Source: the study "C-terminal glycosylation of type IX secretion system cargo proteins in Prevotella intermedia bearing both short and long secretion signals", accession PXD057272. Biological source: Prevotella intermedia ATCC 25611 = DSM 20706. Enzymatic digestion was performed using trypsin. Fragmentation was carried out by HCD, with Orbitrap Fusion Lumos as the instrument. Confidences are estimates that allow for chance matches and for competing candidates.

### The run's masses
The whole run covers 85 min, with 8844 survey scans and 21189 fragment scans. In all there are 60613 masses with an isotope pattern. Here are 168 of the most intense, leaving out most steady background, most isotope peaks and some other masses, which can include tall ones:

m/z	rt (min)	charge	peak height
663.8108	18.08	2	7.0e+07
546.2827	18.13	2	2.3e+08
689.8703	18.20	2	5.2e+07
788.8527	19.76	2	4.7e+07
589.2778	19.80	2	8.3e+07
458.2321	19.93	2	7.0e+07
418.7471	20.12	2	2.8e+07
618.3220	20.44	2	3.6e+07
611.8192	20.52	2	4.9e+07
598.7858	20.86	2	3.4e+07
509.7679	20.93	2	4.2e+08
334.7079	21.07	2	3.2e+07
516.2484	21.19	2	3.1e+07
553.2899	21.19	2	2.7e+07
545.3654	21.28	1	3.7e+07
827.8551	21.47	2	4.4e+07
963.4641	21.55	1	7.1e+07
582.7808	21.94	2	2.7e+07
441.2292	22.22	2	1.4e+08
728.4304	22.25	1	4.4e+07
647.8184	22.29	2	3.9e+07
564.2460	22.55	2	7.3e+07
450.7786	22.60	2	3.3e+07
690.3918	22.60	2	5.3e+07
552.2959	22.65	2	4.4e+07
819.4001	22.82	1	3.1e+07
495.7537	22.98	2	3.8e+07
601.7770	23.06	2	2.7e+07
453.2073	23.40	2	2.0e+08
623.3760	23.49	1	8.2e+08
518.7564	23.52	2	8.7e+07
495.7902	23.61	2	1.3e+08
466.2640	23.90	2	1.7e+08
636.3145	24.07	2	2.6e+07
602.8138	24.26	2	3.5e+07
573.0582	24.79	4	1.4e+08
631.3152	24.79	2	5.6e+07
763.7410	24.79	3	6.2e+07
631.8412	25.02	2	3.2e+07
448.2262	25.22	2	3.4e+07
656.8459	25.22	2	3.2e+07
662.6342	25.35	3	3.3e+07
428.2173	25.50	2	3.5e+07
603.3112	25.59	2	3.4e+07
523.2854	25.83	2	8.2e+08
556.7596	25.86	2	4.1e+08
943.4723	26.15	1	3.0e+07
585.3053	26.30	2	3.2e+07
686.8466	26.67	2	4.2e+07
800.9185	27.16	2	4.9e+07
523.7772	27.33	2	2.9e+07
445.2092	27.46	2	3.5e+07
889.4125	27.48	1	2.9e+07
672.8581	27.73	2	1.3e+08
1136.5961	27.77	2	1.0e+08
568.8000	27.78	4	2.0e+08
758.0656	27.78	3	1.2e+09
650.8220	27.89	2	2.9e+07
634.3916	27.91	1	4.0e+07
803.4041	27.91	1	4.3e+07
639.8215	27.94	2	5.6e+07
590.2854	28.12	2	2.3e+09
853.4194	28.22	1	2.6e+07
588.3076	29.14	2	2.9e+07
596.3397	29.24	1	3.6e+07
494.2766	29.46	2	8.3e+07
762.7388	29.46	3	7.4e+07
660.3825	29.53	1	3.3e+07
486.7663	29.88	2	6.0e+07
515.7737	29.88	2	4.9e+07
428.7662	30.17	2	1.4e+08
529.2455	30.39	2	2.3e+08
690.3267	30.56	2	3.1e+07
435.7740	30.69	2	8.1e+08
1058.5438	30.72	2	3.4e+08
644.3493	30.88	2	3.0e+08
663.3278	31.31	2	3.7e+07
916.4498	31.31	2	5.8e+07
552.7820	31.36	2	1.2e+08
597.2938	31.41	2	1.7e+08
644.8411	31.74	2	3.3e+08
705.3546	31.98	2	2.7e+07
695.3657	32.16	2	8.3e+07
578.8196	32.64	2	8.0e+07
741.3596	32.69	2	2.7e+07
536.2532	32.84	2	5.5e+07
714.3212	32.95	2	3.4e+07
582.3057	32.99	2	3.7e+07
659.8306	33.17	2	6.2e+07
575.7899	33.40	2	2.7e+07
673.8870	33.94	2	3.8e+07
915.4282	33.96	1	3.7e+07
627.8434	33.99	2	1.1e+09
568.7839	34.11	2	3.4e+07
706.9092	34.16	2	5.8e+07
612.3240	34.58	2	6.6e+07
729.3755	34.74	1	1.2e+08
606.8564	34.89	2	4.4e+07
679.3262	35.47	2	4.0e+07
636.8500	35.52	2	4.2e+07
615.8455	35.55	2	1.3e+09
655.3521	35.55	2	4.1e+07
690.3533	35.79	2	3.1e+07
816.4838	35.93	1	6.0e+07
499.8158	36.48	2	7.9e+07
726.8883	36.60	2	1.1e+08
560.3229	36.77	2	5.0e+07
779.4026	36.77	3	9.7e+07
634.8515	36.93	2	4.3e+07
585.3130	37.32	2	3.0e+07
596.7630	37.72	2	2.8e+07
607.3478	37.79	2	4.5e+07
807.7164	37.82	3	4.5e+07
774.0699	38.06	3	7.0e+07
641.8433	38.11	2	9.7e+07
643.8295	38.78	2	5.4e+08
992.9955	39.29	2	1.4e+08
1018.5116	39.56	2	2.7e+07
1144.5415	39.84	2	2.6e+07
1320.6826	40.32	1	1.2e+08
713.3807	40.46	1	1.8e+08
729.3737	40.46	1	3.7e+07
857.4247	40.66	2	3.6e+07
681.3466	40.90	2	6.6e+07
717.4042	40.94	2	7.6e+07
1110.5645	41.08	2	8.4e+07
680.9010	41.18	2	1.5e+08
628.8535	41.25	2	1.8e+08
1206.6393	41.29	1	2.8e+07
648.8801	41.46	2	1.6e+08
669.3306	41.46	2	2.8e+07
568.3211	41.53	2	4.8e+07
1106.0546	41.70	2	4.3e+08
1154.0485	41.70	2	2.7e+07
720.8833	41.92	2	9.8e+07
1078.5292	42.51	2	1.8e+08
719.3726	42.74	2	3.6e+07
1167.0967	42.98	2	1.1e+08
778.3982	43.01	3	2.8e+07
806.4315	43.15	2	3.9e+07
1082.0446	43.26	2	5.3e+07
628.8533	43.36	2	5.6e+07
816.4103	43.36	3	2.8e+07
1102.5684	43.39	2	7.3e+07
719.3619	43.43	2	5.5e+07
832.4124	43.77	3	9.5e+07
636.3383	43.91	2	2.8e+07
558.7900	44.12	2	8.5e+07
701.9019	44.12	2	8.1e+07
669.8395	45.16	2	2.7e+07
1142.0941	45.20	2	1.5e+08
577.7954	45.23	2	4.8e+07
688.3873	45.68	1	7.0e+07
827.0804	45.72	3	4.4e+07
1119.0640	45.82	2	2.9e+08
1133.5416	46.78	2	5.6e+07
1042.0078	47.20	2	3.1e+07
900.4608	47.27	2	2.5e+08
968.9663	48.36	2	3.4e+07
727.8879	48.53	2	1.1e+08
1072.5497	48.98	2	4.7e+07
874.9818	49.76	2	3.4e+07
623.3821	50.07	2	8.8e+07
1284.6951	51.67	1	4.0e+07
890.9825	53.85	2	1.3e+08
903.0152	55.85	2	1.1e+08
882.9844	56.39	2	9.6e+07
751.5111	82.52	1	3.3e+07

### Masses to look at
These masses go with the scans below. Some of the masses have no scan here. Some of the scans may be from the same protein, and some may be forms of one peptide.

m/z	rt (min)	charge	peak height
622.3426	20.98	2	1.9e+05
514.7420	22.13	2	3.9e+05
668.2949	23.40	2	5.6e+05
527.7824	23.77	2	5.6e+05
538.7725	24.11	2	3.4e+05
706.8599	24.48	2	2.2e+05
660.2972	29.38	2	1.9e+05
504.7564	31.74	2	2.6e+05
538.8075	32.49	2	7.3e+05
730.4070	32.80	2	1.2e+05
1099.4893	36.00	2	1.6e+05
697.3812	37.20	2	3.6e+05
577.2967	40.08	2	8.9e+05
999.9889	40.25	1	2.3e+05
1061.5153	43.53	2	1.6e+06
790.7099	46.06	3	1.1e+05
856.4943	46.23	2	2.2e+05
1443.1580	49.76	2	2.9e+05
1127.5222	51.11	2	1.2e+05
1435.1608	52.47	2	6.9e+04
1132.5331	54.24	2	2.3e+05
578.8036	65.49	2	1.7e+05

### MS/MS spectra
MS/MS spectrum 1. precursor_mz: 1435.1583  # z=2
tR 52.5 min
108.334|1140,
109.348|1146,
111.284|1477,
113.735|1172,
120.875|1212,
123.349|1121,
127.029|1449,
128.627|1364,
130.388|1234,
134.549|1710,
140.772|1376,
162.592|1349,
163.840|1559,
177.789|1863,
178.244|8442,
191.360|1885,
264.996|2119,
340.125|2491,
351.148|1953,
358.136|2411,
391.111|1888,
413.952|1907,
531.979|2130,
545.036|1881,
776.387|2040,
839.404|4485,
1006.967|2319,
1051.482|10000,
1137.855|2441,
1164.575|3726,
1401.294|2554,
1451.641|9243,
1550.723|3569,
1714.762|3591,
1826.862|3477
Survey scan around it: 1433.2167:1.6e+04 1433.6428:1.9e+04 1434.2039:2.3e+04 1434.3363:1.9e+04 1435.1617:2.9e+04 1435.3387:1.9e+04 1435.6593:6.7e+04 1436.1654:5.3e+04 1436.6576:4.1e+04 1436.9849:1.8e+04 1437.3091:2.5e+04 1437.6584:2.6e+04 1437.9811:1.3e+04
Sequence: ENNLQTDEVIYVGDDIPDYEIMQR
Conf.: probable
Protein: 3-deoxy-D-manno-octulosonate 8-phosphate phosphatase (CTM53_11895, A0A0T7AQ26)
Ion assignments: y8 (1051.482); y12 (1451.641); y6 (839.404); y9 (1164.575); y13 (1550.723); y15 (1826.862); b3-H2O (340.125); b3 (358.136)

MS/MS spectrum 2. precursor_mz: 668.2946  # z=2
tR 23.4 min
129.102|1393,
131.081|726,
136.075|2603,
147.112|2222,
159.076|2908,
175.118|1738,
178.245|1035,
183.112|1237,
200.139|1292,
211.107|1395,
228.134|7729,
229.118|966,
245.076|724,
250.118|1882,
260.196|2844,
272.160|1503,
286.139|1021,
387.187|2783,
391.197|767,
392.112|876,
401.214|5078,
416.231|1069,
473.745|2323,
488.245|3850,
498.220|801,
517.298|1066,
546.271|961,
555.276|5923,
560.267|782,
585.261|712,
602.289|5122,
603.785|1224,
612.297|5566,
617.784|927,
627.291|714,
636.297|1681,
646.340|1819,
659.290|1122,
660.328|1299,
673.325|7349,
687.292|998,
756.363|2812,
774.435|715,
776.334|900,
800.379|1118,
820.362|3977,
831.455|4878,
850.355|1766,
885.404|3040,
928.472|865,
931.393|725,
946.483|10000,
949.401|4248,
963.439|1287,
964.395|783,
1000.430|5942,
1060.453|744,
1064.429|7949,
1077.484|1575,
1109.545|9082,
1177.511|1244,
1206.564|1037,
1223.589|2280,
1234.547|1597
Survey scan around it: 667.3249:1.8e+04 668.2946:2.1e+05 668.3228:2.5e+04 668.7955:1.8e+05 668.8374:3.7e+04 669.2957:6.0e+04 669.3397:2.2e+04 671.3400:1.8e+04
Sequence: TGLDEM(ox)ANSPER
Conf.: confident
Protein: DUF4835 domain-containing protein (PIOMA14_II_0629, A0A0T7APU1)
Ion assignments: y9 (1064.429); y6 (673.325); y9-CH4SO (1000.430); y5 (602.289); y3 (401.214); y8 (949.401); y7 (820.362); y4 (488.245); y8-CH4SO (885.404); b2 (159.076); y7-CH4SO (756.363); b4 (387.187); y1 (175.118); precursor-CH4SO^2 (636.297); b3 (272.160); y10 (1177.511); precursor-H2O^2 (659.290); int. GLD (286.139); int. DEM(ox) (392.112); b5-H2O (498.220); a2 (131.081); y8-H2O (931.393); y5-NH3 (585.261)

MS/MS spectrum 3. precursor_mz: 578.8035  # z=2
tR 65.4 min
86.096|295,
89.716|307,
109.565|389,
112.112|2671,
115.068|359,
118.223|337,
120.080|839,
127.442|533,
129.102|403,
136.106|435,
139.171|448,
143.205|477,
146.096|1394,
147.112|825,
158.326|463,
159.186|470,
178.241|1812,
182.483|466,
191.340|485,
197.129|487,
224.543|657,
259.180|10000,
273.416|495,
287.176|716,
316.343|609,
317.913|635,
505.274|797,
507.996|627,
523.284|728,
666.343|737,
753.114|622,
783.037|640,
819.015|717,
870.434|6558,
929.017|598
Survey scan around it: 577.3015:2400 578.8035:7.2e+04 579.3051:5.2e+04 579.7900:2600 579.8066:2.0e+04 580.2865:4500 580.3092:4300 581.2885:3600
Sequence: no peptide assigned

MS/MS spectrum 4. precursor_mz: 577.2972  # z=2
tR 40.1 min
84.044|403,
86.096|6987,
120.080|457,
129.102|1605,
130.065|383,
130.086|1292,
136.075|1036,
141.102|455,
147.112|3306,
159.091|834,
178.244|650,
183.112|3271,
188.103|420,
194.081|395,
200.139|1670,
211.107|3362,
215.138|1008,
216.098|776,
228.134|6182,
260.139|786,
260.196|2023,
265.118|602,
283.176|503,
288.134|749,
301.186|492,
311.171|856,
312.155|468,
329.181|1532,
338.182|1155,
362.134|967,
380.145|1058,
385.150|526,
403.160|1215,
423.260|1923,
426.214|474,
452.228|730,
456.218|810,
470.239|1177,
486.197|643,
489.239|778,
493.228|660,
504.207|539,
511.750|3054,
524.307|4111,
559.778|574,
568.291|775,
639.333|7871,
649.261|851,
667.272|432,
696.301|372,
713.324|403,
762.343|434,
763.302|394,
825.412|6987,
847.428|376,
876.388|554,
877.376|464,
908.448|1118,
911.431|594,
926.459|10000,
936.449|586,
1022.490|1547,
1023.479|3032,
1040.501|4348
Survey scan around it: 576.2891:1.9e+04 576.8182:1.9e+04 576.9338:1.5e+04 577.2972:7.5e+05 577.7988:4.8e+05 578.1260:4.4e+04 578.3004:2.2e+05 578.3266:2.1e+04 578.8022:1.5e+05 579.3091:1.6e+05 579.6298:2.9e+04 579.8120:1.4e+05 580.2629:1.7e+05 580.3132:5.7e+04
Sequence: LNTWDTYLK
Conf.: confident
Protein: a variant or close relative of 3-deoxy-D-manno-octulosonate 8-phosphate phosphatase (CTM53_11895, A0A0T7AQ26)
Ion assignments: y7 (926.459); y5 (639.333); immonium L/I (86.096); y6 (825.412); b2 (228.134); y8 (1040.501); y4 (524.307); b2-NH3 (211.107); y1 (147.112); y8-H2O^2 (511.750); y8-NH3 (1023.479); y2 (260.196); y3 (423.260); a2 (200.139); y1-H2O (129.102); y8-H2O (1022.490); b3 (329.181); y1-NH3 (130.086); int. TWD (403.160); y7-H2O (908.448); int. DTY (380.145); immonium Y (136.075); int. DTY-H2O (362.134); b3-H2O (311.171); immonium W (159.091); int. TW-CO (260.139); int. NT (216.098); precursor-H2O^2 (568.291); int. TW (288.134); int. DTYL (493.228); int. TY (265.118); b7-H2O (876.388); int. TWDT (504.207); int. TWD-H2O (385.150); a3 (301.186); b3-NH3 (312.155); b7-NH3 (877.376); int. NT-CO (188.103); b6-H2O (713.324)

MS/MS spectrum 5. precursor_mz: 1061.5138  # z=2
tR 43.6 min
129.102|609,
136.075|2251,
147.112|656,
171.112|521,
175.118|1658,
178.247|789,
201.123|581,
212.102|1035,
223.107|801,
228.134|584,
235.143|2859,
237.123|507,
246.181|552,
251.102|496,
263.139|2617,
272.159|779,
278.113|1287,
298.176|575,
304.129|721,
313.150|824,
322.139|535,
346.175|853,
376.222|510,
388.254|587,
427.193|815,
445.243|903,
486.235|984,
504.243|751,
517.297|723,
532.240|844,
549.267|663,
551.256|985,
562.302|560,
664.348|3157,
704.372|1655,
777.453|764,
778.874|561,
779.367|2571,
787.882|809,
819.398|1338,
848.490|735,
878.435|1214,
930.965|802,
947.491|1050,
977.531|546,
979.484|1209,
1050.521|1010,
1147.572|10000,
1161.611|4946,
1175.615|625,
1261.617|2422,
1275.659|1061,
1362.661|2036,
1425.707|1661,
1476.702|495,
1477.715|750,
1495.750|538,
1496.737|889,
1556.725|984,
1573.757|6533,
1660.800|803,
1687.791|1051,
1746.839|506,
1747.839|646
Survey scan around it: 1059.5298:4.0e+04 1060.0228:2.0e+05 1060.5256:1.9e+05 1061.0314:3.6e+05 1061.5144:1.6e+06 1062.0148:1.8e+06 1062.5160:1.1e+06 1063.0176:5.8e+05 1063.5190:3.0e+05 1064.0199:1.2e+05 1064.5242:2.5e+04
Sequence: IGTYNPNTNPATVDLNFDR
Conf.: confident
Protein: Small ribosomal subunit protein bS16 (rpsP, A0A246ETC1)
Ion assignments: y10 (1147.572); y14 (1573.757); y6 (779.367); y11 (1261.617); immonium Y (136.075); y12 (1362.661); y1 (175.118); int. YN (278.113); y7 (878.435); y8 (979.484); y15 (1687.791); int. NP (212.102); y9 (1050.521); y4 (551.256); y14-NH3 (1556.725); b5-NH3 (532.240); int. PNT (313.150); int. NPNT (427.193); b3 (272.159); y13 iso1 (1477.715); int. GTY-H2O (304.129); b5 (549.267); int. LN (228.134); int. TV (201.123); y14-NH3^2 (778.874); int. GTY (322.139); b2 (171.112); y13 (1476.702)

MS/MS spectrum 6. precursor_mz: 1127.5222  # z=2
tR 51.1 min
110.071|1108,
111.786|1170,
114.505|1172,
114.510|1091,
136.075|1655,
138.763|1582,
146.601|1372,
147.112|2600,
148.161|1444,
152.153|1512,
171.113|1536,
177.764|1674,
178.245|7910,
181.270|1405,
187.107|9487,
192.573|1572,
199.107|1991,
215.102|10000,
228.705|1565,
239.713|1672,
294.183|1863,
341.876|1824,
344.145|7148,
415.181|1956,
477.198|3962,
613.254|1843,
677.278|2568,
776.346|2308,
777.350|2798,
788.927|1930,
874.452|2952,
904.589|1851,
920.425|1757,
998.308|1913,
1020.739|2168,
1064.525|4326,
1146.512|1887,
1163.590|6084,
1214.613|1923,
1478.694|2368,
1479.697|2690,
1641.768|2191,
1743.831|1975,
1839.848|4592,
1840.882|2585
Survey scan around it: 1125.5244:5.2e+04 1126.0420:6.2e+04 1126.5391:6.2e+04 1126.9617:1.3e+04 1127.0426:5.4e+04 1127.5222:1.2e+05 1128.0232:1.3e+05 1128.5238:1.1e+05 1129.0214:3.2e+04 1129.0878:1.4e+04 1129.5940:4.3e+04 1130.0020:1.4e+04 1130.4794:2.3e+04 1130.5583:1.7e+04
Sequence: DVEAPTYDEAVW(kyn)EQIEEVK
Conf.: probable
Protein: a variant or close relative of 2-oxoacid:ferredoxin oxidoreductase subunit beta (CTI16_08245, A0A1P8JJ10)
Ion assignments: b2 (215.102); a2 (187.107); b3 (344.145); y9 (1163.590); y15 (1839.848); y8 (1064.525); int. PTYD (477.198); y7 (874.452); y12 iso1 (1479.697); y1 (147.112); int. PTYDEA (677.278); y12 (1478.694); b7 (776.346); y13 (1641.768); int. PT (199.107); b4 (415.181); y15^2 (920.425); immonium Y (136.075); int. AV (171.113)

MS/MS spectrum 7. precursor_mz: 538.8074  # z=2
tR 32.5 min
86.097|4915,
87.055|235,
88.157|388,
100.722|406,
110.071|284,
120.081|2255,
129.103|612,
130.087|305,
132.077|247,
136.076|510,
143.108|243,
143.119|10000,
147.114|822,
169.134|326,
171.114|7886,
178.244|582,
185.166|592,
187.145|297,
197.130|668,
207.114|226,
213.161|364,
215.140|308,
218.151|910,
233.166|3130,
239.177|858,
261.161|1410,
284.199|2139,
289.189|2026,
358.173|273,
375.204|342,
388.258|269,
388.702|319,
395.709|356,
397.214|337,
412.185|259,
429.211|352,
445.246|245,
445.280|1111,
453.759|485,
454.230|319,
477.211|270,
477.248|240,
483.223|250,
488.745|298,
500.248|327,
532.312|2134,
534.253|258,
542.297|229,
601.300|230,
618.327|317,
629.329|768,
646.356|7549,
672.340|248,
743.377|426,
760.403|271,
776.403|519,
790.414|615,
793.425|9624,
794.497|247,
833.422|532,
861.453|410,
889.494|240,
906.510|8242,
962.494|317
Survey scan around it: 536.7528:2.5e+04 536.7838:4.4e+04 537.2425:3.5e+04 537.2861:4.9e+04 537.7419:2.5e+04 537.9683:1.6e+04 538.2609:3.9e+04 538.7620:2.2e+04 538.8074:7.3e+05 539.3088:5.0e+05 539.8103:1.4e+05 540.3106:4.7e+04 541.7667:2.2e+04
Sequence: AVLFNSGVAAK
Conf.: confident
Protein: Uncharacterized protein (CTM59_02970, A0A2M8TME0)
Ion assignments: a2 (143.119); y8 (793.425); y9 (906.510); b2 (171.114); y7 (646.356); immonium L/I (86.097); int. LF-CO (233.166); immonium F (120.081); b3 (284.199); y6 (532.312); y3 (289.189); int. LF (261.161); y5 (445.280); y2 (218.151); y1 (147.114); y7-NH3 (629.329); y1-H2O (129.103); int. VL-CO (185.166); y8-NH3 (776.403); y9^2 (453.759); int. VL (213.161); int. LFN (375.204); y8^2 (397.214); y8-NH3^2 (388.702); y1-NH3 (130.087); int. NSGV (358.173); y4 (388.258); b7-NH3 (672.340); y9-NH3^2 (445.246); immonium N (87.055)

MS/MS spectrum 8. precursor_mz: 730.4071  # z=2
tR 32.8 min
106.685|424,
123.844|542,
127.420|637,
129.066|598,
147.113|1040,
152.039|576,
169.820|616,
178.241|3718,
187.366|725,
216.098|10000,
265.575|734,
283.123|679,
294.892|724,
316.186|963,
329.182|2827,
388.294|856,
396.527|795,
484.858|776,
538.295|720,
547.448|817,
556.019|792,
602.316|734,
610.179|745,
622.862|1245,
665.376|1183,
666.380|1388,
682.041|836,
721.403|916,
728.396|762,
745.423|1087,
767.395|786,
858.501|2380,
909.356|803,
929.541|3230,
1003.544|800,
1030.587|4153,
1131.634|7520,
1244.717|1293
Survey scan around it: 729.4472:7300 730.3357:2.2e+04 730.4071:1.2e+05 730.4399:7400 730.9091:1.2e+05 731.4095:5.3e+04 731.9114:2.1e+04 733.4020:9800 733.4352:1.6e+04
Sequence: TNITTALQNDLKK
Conf.: confident
Protein: DUF4835 domain-containing protein (PIOMA14_II_0629, A0A0T7APU1)
Ion assignments: b2 (216.098); y10 (1131.634); y9 (1030.587); y8 (929.541); b3 (329.182); y7 (858.501); y11 (1244.717); y11^2 (622.862); y6 (745.423); y1 (147.113); int. ITT (316.186); precursor-H2O^2 (721.403); y3 (388.294); y6-NH3 (728.396); b6 (602.316)

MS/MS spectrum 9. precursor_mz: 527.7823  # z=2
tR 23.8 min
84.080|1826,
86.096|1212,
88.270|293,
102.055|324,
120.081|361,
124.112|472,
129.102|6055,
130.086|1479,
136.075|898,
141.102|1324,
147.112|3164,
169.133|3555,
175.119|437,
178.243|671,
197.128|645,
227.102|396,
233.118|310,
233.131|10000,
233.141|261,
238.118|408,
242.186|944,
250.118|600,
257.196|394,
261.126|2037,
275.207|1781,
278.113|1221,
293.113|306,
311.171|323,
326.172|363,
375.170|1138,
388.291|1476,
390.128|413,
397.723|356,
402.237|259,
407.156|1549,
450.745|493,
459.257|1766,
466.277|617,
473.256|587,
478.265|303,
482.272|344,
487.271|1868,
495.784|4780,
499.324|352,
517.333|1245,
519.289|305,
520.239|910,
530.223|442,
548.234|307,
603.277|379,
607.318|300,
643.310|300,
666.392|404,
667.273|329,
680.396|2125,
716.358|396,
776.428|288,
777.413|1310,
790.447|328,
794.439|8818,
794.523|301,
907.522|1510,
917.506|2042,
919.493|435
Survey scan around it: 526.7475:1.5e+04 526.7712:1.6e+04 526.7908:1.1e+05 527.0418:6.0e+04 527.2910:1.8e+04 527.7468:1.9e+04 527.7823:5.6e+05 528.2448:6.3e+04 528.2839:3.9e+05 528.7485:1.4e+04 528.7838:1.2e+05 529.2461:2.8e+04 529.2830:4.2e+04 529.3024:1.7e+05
Sequence: M(ox)INYELKK
Conf.: confident
Protein: 3-deoxy-D-manno-octulosonate 8-phosphate phosphatase (CTM53_11895, A0A0T7AQ26)
Ion assignments: a2 (233.131); y6 (794.439); y1-H2O (129.102); precursor-CH4SO^2 (495.784); y1 (147.112); y5 (680.396); b2 (261.126); immonium K-NH3 (84.080); y2 (275.207); int. NYE (407.156); y7 (907.522); y1-NH3 (130.086); y3 (388.291); y6-NH3 (777.413); y4 (517.333); int. NY (278.113); immonium L/I (86.096); b3 (375.170); int. LK (242.186); int. INYE (520.239); immonium Y (136.075); b2-CH4SO (197.128); int. NY-CO (250.118); b6-CH4SO (716.358); y2-H2O (257.196); b5-CH4SO (603.277); y6^2 (397.723); y4-H2O (499.324); b5 (667.273); immonium E (102.055); b3-CH4SO (311.171); int. YE (293.113); y6-H2O (776.428)

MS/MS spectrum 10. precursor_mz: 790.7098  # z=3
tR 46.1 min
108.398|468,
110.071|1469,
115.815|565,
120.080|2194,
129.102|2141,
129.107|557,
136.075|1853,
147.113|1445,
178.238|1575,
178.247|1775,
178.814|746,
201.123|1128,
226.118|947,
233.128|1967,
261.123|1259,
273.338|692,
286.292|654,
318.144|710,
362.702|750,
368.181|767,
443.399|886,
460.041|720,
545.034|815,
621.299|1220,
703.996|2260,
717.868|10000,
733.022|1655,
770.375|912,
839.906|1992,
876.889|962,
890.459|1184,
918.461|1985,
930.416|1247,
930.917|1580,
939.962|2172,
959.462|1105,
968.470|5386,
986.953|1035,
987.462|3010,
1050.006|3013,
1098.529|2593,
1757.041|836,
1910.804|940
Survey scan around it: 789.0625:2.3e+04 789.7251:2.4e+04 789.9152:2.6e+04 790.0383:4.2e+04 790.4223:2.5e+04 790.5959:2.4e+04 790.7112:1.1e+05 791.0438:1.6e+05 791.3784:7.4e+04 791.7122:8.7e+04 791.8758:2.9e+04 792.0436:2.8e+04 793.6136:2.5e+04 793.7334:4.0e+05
Sequence: SSPYGTVEDPFRPAELC(pam)FGAR
Conf.: unlikely
Protein: 2-oxoacid:ferredoxin oxidoreductase subunit beta (CTI16_08245, A0A1P8JJ10), if the peptide is right
Ion assignments: y12^2 (717.868); y17^2 (968.470); y18^2 (1050.006); y19^2 (1098.529); immonium F (120.080); y16^2 (939.962); y14^2 (839.906); int. PY-CO (233.128); immonium Y (136.075); int. PY (261.123); int. TV (201.123); y17-H2O^2 (959.462); int. PYG (318.144)

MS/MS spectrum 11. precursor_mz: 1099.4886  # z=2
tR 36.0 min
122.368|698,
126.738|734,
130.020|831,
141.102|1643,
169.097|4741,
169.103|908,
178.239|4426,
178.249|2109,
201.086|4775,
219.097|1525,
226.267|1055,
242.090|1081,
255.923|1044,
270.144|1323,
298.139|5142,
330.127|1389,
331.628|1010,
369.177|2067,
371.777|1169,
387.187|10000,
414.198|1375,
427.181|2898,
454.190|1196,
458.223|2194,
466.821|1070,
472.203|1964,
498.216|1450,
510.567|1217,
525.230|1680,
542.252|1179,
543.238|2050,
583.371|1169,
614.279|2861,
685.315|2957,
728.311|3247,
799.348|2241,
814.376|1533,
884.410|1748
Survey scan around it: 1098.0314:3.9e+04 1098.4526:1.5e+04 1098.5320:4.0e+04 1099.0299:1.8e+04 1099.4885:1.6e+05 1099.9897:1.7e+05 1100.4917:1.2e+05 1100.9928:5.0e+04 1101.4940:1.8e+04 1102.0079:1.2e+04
Sequence: AAEAEAAAQAEAPAEETEAPAEA
Conf.: probable
Protein: Small ribosomal subunit protein bS16 (rpsP, A0A246ETC1)
Ion assignments: y4 (387.187); int. EAP (298.139); y2-H2O (201.086); int. AP (169.097); b8 (685.315); int. PAEE (427.181); b7 (614.279); y8-H2O (799.348); y5 (458.223); y4-H2O (369.177); b6 (543.238); b5 (472.203); b10 (884.410); b6-H2O (525.230); int. AP-CO (141.102); y2 (219.097); int. EAE (330.127); b5-H2O (454.190)

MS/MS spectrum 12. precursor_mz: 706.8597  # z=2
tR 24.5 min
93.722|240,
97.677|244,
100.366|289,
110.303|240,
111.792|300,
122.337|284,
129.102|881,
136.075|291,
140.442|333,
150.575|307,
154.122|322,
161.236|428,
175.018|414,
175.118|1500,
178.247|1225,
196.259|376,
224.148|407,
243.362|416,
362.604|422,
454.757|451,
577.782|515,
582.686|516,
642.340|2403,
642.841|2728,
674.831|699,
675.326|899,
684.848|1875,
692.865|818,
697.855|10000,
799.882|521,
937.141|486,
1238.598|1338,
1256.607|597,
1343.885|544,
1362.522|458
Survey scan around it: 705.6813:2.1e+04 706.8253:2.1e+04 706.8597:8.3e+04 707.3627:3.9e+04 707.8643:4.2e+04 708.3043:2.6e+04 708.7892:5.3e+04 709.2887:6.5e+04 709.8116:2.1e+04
Sequence: none found

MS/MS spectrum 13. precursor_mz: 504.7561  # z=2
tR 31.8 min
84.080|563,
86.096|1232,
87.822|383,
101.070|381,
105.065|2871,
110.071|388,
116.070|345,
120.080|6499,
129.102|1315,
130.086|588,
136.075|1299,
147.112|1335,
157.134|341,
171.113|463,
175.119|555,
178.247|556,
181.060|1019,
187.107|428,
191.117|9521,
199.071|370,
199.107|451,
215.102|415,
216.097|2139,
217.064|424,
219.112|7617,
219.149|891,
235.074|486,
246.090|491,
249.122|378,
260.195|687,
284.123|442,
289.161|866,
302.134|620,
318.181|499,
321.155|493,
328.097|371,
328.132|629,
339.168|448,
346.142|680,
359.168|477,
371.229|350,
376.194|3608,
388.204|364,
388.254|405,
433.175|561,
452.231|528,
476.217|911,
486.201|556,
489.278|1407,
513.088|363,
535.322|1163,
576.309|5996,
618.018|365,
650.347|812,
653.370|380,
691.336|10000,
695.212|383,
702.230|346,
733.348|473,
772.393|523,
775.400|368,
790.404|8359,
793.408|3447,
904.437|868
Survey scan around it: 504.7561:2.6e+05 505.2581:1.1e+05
Sequence: AFVDSISGGR
Conf.: confident
Protein: Tricorn protease homolog (CUC04_08075, A0A2G9IHV2)
Ion assignments: y7 (691.336); a2 (191.117); y8 (790.404); b2 (219.112); immonium F (120.080); y6 (576.309); y4 (376.194); y5 (489.278); immonium L/I (86.096); y3 (289.161); int. VDS (302.134); y1 (175.119); y8-H2O (772.393); b3 (318.181); y4-NH3 (359.168); int. VDS-H2O (284.123); int. VD-CO (187.107); int. VD (215.102)

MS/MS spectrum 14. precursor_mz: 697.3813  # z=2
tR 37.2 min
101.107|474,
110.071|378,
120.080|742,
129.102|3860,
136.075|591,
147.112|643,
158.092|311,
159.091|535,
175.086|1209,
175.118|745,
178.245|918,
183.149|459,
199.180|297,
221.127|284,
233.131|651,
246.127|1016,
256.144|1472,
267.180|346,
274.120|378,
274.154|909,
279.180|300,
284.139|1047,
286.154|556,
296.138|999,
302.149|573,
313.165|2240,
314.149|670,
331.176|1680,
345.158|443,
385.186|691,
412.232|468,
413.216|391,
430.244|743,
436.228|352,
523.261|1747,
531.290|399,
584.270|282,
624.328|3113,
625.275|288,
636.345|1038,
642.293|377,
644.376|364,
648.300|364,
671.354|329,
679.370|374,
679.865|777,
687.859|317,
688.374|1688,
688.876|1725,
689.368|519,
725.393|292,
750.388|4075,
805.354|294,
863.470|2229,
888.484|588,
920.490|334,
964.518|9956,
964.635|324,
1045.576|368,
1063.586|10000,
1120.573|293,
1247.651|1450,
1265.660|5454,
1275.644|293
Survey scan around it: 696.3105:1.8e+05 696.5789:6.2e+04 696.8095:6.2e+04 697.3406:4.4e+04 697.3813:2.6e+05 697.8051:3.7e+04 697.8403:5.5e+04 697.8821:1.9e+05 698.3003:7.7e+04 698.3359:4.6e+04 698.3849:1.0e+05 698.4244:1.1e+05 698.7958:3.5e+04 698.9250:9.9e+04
Sequence: unidentified

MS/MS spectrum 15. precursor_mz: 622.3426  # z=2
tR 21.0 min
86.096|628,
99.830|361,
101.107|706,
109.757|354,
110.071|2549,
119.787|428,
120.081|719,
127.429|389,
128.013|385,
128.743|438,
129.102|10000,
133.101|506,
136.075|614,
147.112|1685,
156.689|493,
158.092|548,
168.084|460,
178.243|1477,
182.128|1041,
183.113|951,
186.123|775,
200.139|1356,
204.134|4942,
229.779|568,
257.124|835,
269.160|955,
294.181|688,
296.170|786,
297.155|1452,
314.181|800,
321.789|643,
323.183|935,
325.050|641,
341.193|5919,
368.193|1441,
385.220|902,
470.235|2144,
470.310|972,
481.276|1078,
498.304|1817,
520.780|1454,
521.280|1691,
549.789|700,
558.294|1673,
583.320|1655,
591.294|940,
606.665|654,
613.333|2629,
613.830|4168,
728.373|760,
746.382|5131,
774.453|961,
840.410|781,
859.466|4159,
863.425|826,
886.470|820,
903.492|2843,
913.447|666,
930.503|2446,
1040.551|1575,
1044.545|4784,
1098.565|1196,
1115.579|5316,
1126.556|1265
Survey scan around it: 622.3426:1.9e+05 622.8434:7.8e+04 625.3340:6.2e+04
Sequence: KANAIYLEHGK
Conf.: confident
Protein: 2-oxoacid:ferredoxin oxidoreductase subunit beta (CTI16_08245, A0A1P8JJ10)
Ion assignments: y1-H2O (129.102); y3 (341.193); y10 (1115.579); y6 (746.382); y2 (204.134); y9 (1044.545); precursor-NH3^2 (613.830); y7 (859.466); b8 (903.492); precursor-H2O^2 (613.333); immonium H (110.071); y8 (930.503); y4 (470.235); b5 (498.304); b9^2 iso1 (521.280); y1 (147.112); y10^2 (558.294); y5 (583.320); b9 (1040.551); b9^2 (520.780); b3-NH3 (297.155); b4-NH3 (368.193); b2 (200.139); y10-NH3 (1098.565); b5-NH3 (481.276); b2-H2O (182.128); a5 (470.310); b7 (774.453); b2-NH3 (183.113); y3-H2O (323.183); b4 (385.220); int. ANA (257.124); b8-NH3 (886.470); b3 (314.181); b3-H2O (296.170); y2-H2O (186.123); y6-H2O (728.373); a1 (101.107); immonium L/I (86.096); immonium Y (136.075)

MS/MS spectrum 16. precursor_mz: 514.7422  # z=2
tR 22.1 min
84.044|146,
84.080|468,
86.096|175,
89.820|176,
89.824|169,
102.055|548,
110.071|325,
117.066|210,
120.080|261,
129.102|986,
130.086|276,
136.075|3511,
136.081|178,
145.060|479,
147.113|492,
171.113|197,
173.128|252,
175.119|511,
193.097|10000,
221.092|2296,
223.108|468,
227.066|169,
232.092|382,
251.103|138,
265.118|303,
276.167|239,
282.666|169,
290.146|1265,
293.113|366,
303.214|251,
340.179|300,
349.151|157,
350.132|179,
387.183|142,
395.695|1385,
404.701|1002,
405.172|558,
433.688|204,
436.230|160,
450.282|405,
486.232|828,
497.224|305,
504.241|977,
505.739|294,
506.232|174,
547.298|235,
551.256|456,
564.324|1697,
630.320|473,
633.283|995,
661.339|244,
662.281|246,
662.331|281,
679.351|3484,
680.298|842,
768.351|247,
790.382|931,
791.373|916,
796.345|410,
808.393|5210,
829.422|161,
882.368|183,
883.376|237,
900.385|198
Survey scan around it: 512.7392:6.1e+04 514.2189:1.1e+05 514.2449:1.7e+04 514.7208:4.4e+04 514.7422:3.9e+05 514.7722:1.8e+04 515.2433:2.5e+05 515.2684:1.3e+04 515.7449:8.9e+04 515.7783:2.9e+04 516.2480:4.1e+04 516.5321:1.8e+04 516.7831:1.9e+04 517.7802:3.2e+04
Sequence: GYEDNFRK
Conf.: confident
Protein: Tricorn protease homolog (CUC04_08075, A0A2G9IHV2)
Ion assignments: a2 (193.097); y6 (808.393); immonium Y (136.075); y5 (679.351); b2 (221.092); y4 (564.324); y6-H2O^2 (395.695); y6^2 (404.701); y1-H2O (129.102); y6-H2O (790.382); y6-NH3 (791.373); y7^2 (486.232); immonium E (102.055); y1 (147.113); immonium K-NH3 (84.080); y3 (450.282); int. YE (293.113); int. YE-CO (265.118); y5^2 (340.179); precursor-H2O^2 (505.739); y5-NH3 (662.331); y1-NH3 (130.086); immonium F (120.080); y2 (303.214); y5-H2O (661.339); y4-NH3 (547.298); b7 (882.368); b3 (350.132); precursor-NH3^2 (506.232); y4^2 (282.666); immonium E-H2O (84.044)

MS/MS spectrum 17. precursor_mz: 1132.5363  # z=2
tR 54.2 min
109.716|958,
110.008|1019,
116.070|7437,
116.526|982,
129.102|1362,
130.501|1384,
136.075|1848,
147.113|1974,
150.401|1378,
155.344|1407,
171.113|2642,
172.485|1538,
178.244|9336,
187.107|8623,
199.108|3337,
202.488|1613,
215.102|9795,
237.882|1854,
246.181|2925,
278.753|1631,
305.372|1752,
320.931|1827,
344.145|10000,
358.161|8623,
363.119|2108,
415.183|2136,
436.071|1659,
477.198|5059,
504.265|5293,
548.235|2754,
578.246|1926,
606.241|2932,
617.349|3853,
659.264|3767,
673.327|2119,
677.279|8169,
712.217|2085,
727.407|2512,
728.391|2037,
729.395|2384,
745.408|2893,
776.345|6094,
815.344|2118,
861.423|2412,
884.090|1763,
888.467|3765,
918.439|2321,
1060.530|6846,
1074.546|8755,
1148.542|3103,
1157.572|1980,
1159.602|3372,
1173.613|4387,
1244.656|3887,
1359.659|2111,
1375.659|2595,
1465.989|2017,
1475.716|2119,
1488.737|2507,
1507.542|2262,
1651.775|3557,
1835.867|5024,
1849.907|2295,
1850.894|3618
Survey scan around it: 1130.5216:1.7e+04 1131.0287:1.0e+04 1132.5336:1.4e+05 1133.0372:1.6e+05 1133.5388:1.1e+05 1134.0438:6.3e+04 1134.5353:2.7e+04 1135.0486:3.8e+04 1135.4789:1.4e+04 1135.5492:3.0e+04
Compared with scan 6, the neutral mass is about 10.03 Da heavier. The peaks in common include that scan's b2, b3, b4, b7 and y1. Moved by the same mass: that scan's y8 to 1074.546, y9 to 1173.613, y13 to 1651.775.
Sequence: DVEAPTYDEAVWE(me)QIEEVK
Conf.: probable
Protein: a variant or close relative of 2-oxoacid:ferredoxin oxidoreductase subunit beta (CTI16_08245, A0A1P8JJ10)
Ion assignments: b3 (344.145); b2 (215.102); y8 (1074.546); a2 (187.107); int. EEV (358.161); int. PTYDEA (677.279); b7 (776.345); y4 (504.265); int. PTYD (477.198); y9 (1173.613); y10 (1244.656); y5 (617.349); y7 (888.467); y13 (1651.775); int. PT (199.108); int. PTYDE (606.241); y2 (246.181); y6 (745.408); int. AV (171.113); b4 (415.183); y1 (147.113); immonium Y (136.075); y1-H2O (129.102)

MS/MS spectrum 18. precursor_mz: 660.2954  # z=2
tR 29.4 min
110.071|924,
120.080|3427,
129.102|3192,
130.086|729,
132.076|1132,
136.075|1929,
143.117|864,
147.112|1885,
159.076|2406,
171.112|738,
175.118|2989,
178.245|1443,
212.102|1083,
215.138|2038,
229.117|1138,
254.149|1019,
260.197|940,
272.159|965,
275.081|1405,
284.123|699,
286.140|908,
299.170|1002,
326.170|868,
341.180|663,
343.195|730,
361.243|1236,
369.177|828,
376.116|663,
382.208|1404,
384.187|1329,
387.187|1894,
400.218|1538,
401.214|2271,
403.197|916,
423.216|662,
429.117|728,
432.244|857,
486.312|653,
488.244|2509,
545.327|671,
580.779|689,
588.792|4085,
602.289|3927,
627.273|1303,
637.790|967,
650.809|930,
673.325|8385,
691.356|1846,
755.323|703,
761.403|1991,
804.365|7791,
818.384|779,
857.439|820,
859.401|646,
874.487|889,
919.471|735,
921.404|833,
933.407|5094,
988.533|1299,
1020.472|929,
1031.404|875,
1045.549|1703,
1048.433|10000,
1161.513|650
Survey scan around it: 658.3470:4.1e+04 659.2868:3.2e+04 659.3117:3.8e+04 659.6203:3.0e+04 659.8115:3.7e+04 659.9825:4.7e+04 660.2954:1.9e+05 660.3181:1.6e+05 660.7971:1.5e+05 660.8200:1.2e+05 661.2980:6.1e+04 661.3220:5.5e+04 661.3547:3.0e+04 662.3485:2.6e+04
Compared with scan 2, this peptide measures about 16.00 Da lighter. Recurring here: scan 2's b2, b3, b4, y1, y3, y4, y5 and y6. Moved by the same mass: scan 2's y7 to 804.365, y8 to 933.407, y9 to 1048.433, y10 to 1161.513.
Sequence: TGLDEMANSPER
Conf.: confident
Protein: DUF4835 domain-containing protein (PIOMA14_II_0629, A0A0T7APU1)
Ion assignments: y9 (1048.433); y6 (673.325); y7 (804.365); y8 (933.407); y5 (602.289); y1 (175.118); y4 (488.244); b2 (159.076); y3 (401.214); b4 (387.187); y3-NH3 (384.187); int. LD (229.117); b3-H2O (254.149); b3 (272.159); int. GLD (286.140); y9-NH3 (1031.404); int. GL-CO (143.117); b4-H2O (369.177); int. GL (171.112); int. DEM (376.116); y10 (1161.513)

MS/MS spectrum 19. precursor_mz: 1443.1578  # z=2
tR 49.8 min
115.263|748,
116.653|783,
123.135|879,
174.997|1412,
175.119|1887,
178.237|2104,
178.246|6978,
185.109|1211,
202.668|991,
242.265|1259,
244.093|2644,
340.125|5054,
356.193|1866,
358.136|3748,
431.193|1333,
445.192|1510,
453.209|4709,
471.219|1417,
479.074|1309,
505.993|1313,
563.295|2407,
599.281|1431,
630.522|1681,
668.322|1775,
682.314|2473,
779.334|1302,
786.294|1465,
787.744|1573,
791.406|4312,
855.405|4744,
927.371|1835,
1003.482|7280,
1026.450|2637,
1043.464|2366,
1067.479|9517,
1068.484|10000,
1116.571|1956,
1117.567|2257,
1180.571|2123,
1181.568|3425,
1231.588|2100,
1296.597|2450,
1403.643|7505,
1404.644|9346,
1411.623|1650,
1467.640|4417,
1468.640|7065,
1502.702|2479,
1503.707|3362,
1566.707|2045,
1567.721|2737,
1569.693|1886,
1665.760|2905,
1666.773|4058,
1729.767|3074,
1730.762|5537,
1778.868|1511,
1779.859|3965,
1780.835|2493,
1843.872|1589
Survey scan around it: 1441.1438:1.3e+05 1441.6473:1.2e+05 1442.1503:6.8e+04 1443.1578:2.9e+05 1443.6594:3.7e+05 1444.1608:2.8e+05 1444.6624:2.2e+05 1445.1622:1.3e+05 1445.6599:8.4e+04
Relative to scan 1, the neutral mass is about 16.00 Da heavier. The peaks in common include that scan's b3. Moved by the same mass: scan 1's y6 to 855.405, y8 to 1067.479, y9 to 1180.571, y12 to 1467.640, y13 to 1566.707.
Sequence: ENNLQTDEVIYVGDDIPDYEIM(ox)QR
Conf.: confident
Protein: 3-deoxy-D-manno-octulosonate 8-phosphate phosphatase (CTM53_11895, A0A0T7AQ26)
Ion assignments: y8 iso1 (1068.484); y8 (1067.479); y12-CH4SO iso1 (1404.644); y12-CH4SO (1403.643); y8-CH4SO (1003.482); y12 iso1 (1468.640); y14 iso1 (1730.762); b3-H2O (340.125); y6 (855.405); b4-H2O (453.209); y12 (1467.640); y6-CH4SO (791.406); b3 (358.136); y13-CH4SO iso1 (1503.707); y14 (1729.767); y13 iso1 (1567.721); b2 (244.093); y13-CH4SO (1502.702); b6-H2O (682.314); y4 (563.295); b9 (1043.464); y9-CH4SO iso1 (1117.567); y9 (1180.571); y10-CH4SO (1231.588); y13 (1566.707); y9-CH4SO (1116.571); y1 (175.119); int. NLQ (356.193); b8-NH3 (927.371); y15-CH4SO (1778.868); int. TDEV (445.192); b5 (599.281); b4 (471.219)

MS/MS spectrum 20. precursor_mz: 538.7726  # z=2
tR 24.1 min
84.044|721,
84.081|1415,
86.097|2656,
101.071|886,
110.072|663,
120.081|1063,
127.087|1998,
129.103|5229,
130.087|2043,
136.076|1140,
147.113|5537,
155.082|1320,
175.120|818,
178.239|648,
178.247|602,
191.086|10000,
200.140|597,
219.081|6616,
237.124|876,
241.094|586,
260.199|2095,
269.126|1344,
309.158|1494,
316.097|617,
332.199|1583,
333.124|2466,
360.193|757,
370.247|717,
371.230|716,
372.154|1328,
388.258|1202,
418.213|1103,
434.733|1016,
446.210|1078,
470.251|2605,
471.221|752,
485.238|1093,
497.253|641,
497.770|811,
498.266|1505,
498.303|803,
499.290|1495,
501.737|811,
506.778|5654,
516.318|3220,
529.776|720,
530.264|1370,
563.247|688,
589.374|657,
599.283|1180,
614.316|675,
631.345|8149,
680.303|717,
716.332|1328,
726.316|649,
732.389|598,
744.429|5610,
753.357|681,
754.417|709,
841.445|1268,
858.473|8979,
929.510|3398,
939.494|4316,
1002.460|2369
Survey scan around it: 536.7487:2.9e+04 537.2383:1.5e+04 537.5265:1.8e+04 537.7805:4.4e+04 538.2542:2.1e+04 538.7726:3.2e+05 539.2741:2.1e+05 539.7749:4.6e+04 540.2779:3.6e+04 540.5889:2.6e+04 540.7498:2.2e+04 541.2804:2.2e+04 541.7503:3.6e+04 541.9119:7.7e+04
Sequence: M(ox)ANIDQQIK
Conf.: confident
Protein: Transcriptional regulator MraZ (mraZ, A0A2M8TW90)
Ion assignments: a2 (191.086); y7 (858.473); y5 (631.345); b2 (219.081); precursor-CH4SO^2 (506.778); y6 (744.429); y1 (147.113); y1-H2O (129.103); y8 (929.510); y4 (516.318); immonium L/I (86.097); b3 (333.124); y2 (260.199); y1-NH3 (130.087); y4-NH3 (499.290); immonium K-NH3 (84.081); precursor-NH3^2 (530.264); b3-CH4SO (269.126); int. DQQ (372.154); b2-CH4SO (155.082); y7-NH3 (841.445); y3 (388.258); a4 (418.213); int. IDQQ (485.238); b4 (446.210); immonium Q (101.071); y4-H2O (498.303); int. NIDQ (471.221); immonium Q-NH3 (84.044); precursor-H2O^2 (529.776); y3-H2O (370.247); y3-NH3 (371.230); b7-CH4SO (753.357); y5-NH3 (614.316); b3-NH3 (316.097)

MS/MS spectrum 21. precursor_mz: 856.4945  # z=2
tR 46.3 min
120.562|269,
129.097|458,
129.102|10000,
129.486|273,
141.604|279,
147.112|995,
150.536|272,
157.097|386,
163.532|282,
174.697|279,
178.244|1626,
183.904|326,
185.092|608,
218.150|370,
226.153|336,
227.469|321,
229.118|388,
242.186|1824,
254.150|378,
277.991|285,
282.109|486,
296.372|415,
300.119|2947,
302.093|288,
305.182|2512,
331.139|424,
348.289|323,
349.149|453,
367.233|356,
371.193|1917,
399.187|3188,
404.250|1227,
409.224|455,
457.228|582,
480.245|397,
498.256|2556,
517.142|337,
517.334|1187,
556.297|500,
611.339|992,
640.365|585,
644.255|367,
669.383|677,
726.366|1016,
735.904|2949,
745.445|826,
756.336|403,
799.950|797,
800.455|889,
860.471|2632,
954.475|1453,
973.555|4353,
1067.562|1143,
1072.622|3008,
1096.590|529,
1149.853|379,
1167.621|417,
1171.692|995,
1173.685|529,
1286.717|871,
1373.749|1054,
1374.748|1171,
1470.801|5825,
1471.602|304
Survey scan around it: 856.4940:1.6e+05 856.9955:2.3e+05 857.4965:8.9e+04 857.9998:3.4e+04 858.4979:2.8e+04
Sequence: LKPSDVVLDEVLVSAK
Conf.: confident
Protein: a variant or close relative of Uncharacterized protein (CTI18_04000, A0A2G8IAM2)
Ion assignments: y1-H2O (129.102); y14 (1470.801); y9 (973.555); int. PSDV (399.187); y10 (1072.622); y14^2 (735.904); int. PSD (300.119); y8 (860.471); int. PSDVV (498.256); y3 (305.182); b2 (242.186); y4 (404.250); y5 (517.334); y13 iso1 (1374.748); y13 (1373.749); y1 (147.112); y11 (1171.692); int. PSDVVL (611.339); y15^2 iso1 (800.455); y12 (1286.717); y7 (745.445); y15^2 (799.950); int. PS (185.092); b6 (640.365); int. VLDE (457.228); b10 (1096.590); int. PSD-H2O (282.109); int. LD (229.118); int. PS-CO (157.097); y2 (218.150); int. KP (226.153)

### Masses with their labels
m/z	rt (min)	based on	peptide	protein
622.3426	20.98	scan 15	KANAIYLEHGK	2-oxoacid:ferredoxin oxidoreductase subunit beta (A0A1P8JJ10)
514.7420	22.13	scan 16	GYEDNFRK	Tricorn protease homolog (A0A2G9IHV2)
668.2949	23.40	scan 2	TGLDEM(ox)ANSPER	DUF4835 domain-containing protein (A0A0T7APU1)
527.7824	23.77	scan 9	M(ox)INYELKK	3-deoxy-D-manno-octulosonate 8-phosphate phosphatase (A0A0T7AQ26)
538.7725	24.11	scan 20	M(ox)ANIDQQIK	mraZ
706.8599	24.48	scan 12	unassigned	-
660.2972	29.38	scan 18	TGLDEMANSPER	DUF4835 domain-containing protein (A0A0T7APU1)
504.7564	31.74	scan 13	AFVDSISGGR	Tricorn protease homolog (A0A2G9IHV2)
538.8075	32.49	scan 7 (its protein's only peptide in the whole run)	AVLFNSGVAAK	Uncharacterized protein (A0A2M8TME0) (rests on one peptide)
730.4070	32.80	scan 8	TNITTALQNDLKK	DUF4835 domain-containing protein (A0A0T7APU1)
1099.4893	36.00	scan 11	AAEAEAAAQAEAPAEETEAPAEA	rpsP
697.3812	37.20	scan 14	unassigned	-
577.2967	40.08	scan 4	LNTWDTYLK	a variant or close relative of 3-deoxy-D-manno-octulosonate 8-phosphate phosphatase (A0A0T7AQ26)
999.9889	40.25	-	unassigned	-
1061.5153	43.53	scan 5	IGTYNPNTNPATVDLNFDR	rpsP
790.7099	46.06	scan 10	SSPYGTVEDPFRPAELC(pam)FGAR (only a guess)	2-oxoacid:ferredoxin oxidoreductase subunit beta (A0A1P8JJ10), if the peptide is right
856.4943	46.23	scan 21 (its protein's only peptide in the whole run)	LKPSDVVLDEVLVSAK	a variant or close relative of Uncharacterized protein (A0A2G8IAM2) (rests on one peptide)
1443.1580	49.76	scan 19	ENNLQTDEVIYVGDDIPDYEIM(ox)QR	3-deoxy-D-manno-octulosonate 8-phosphate phosphatase (A0A0T7AQ26)
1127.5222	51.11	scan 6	DVEAPTYDEAVW(kyn)EQIEEVK	a variant or close relative of 2-oxoacid:ferredoxin oxidoreductase subunit beta (A0A1P8JJ10)
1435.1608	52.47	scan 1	ENNLQTDEVIYVGDDIPDYEIMQR	3-deoxy-D-manno-octulosonate 8-phosphate phosphatase (A0A0T7AQ26)
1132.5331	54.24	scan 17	DVEAPTYDEAVWE(me)QIEEVK	a variant or close relative of 2-oxoacid:ferredoxin oxidoreductase subunit beta (A0A1P8JJ10)
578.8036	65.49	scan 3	unassigned	-

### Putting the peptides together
- Scans 1, 4, 9 and 19: 3 peptides of 3-deoxy-D-manno-octulosonate 8-phosphate phosphatase (CTM53_11895, A0A0T7AQ26) or of its close relatives.
- Scans 2, 8 and 18: 2 peptides of DUF4835 domain-containing protein (PIOMA14_II_0629, A0A0T7APU1). These scans cover residues 224-235 and 238-250 of its 308 residues.
- Scans 5 and 11: 2 peptides of Small ribosomal subunit protein bS16 (rpsP, A0A246ETC1). These scans cover residues 37-55 and 163-185 of its 185 residues.
- Scans 6, 15 and 17: 2 peptides of 2-oxoacid:ferredoxin oxidoreductase subunit beta (CTI16_08245, A0A1P8JJ10) or of its close relatives. Scan 10 may belong here too.
- Scans 13 and 16: 2 peptides of Tricorn protease homolog (CUC04_08075, A0A2G9IHV2). These scans cover residues 179-186 and 875-884 of its 1064 residues.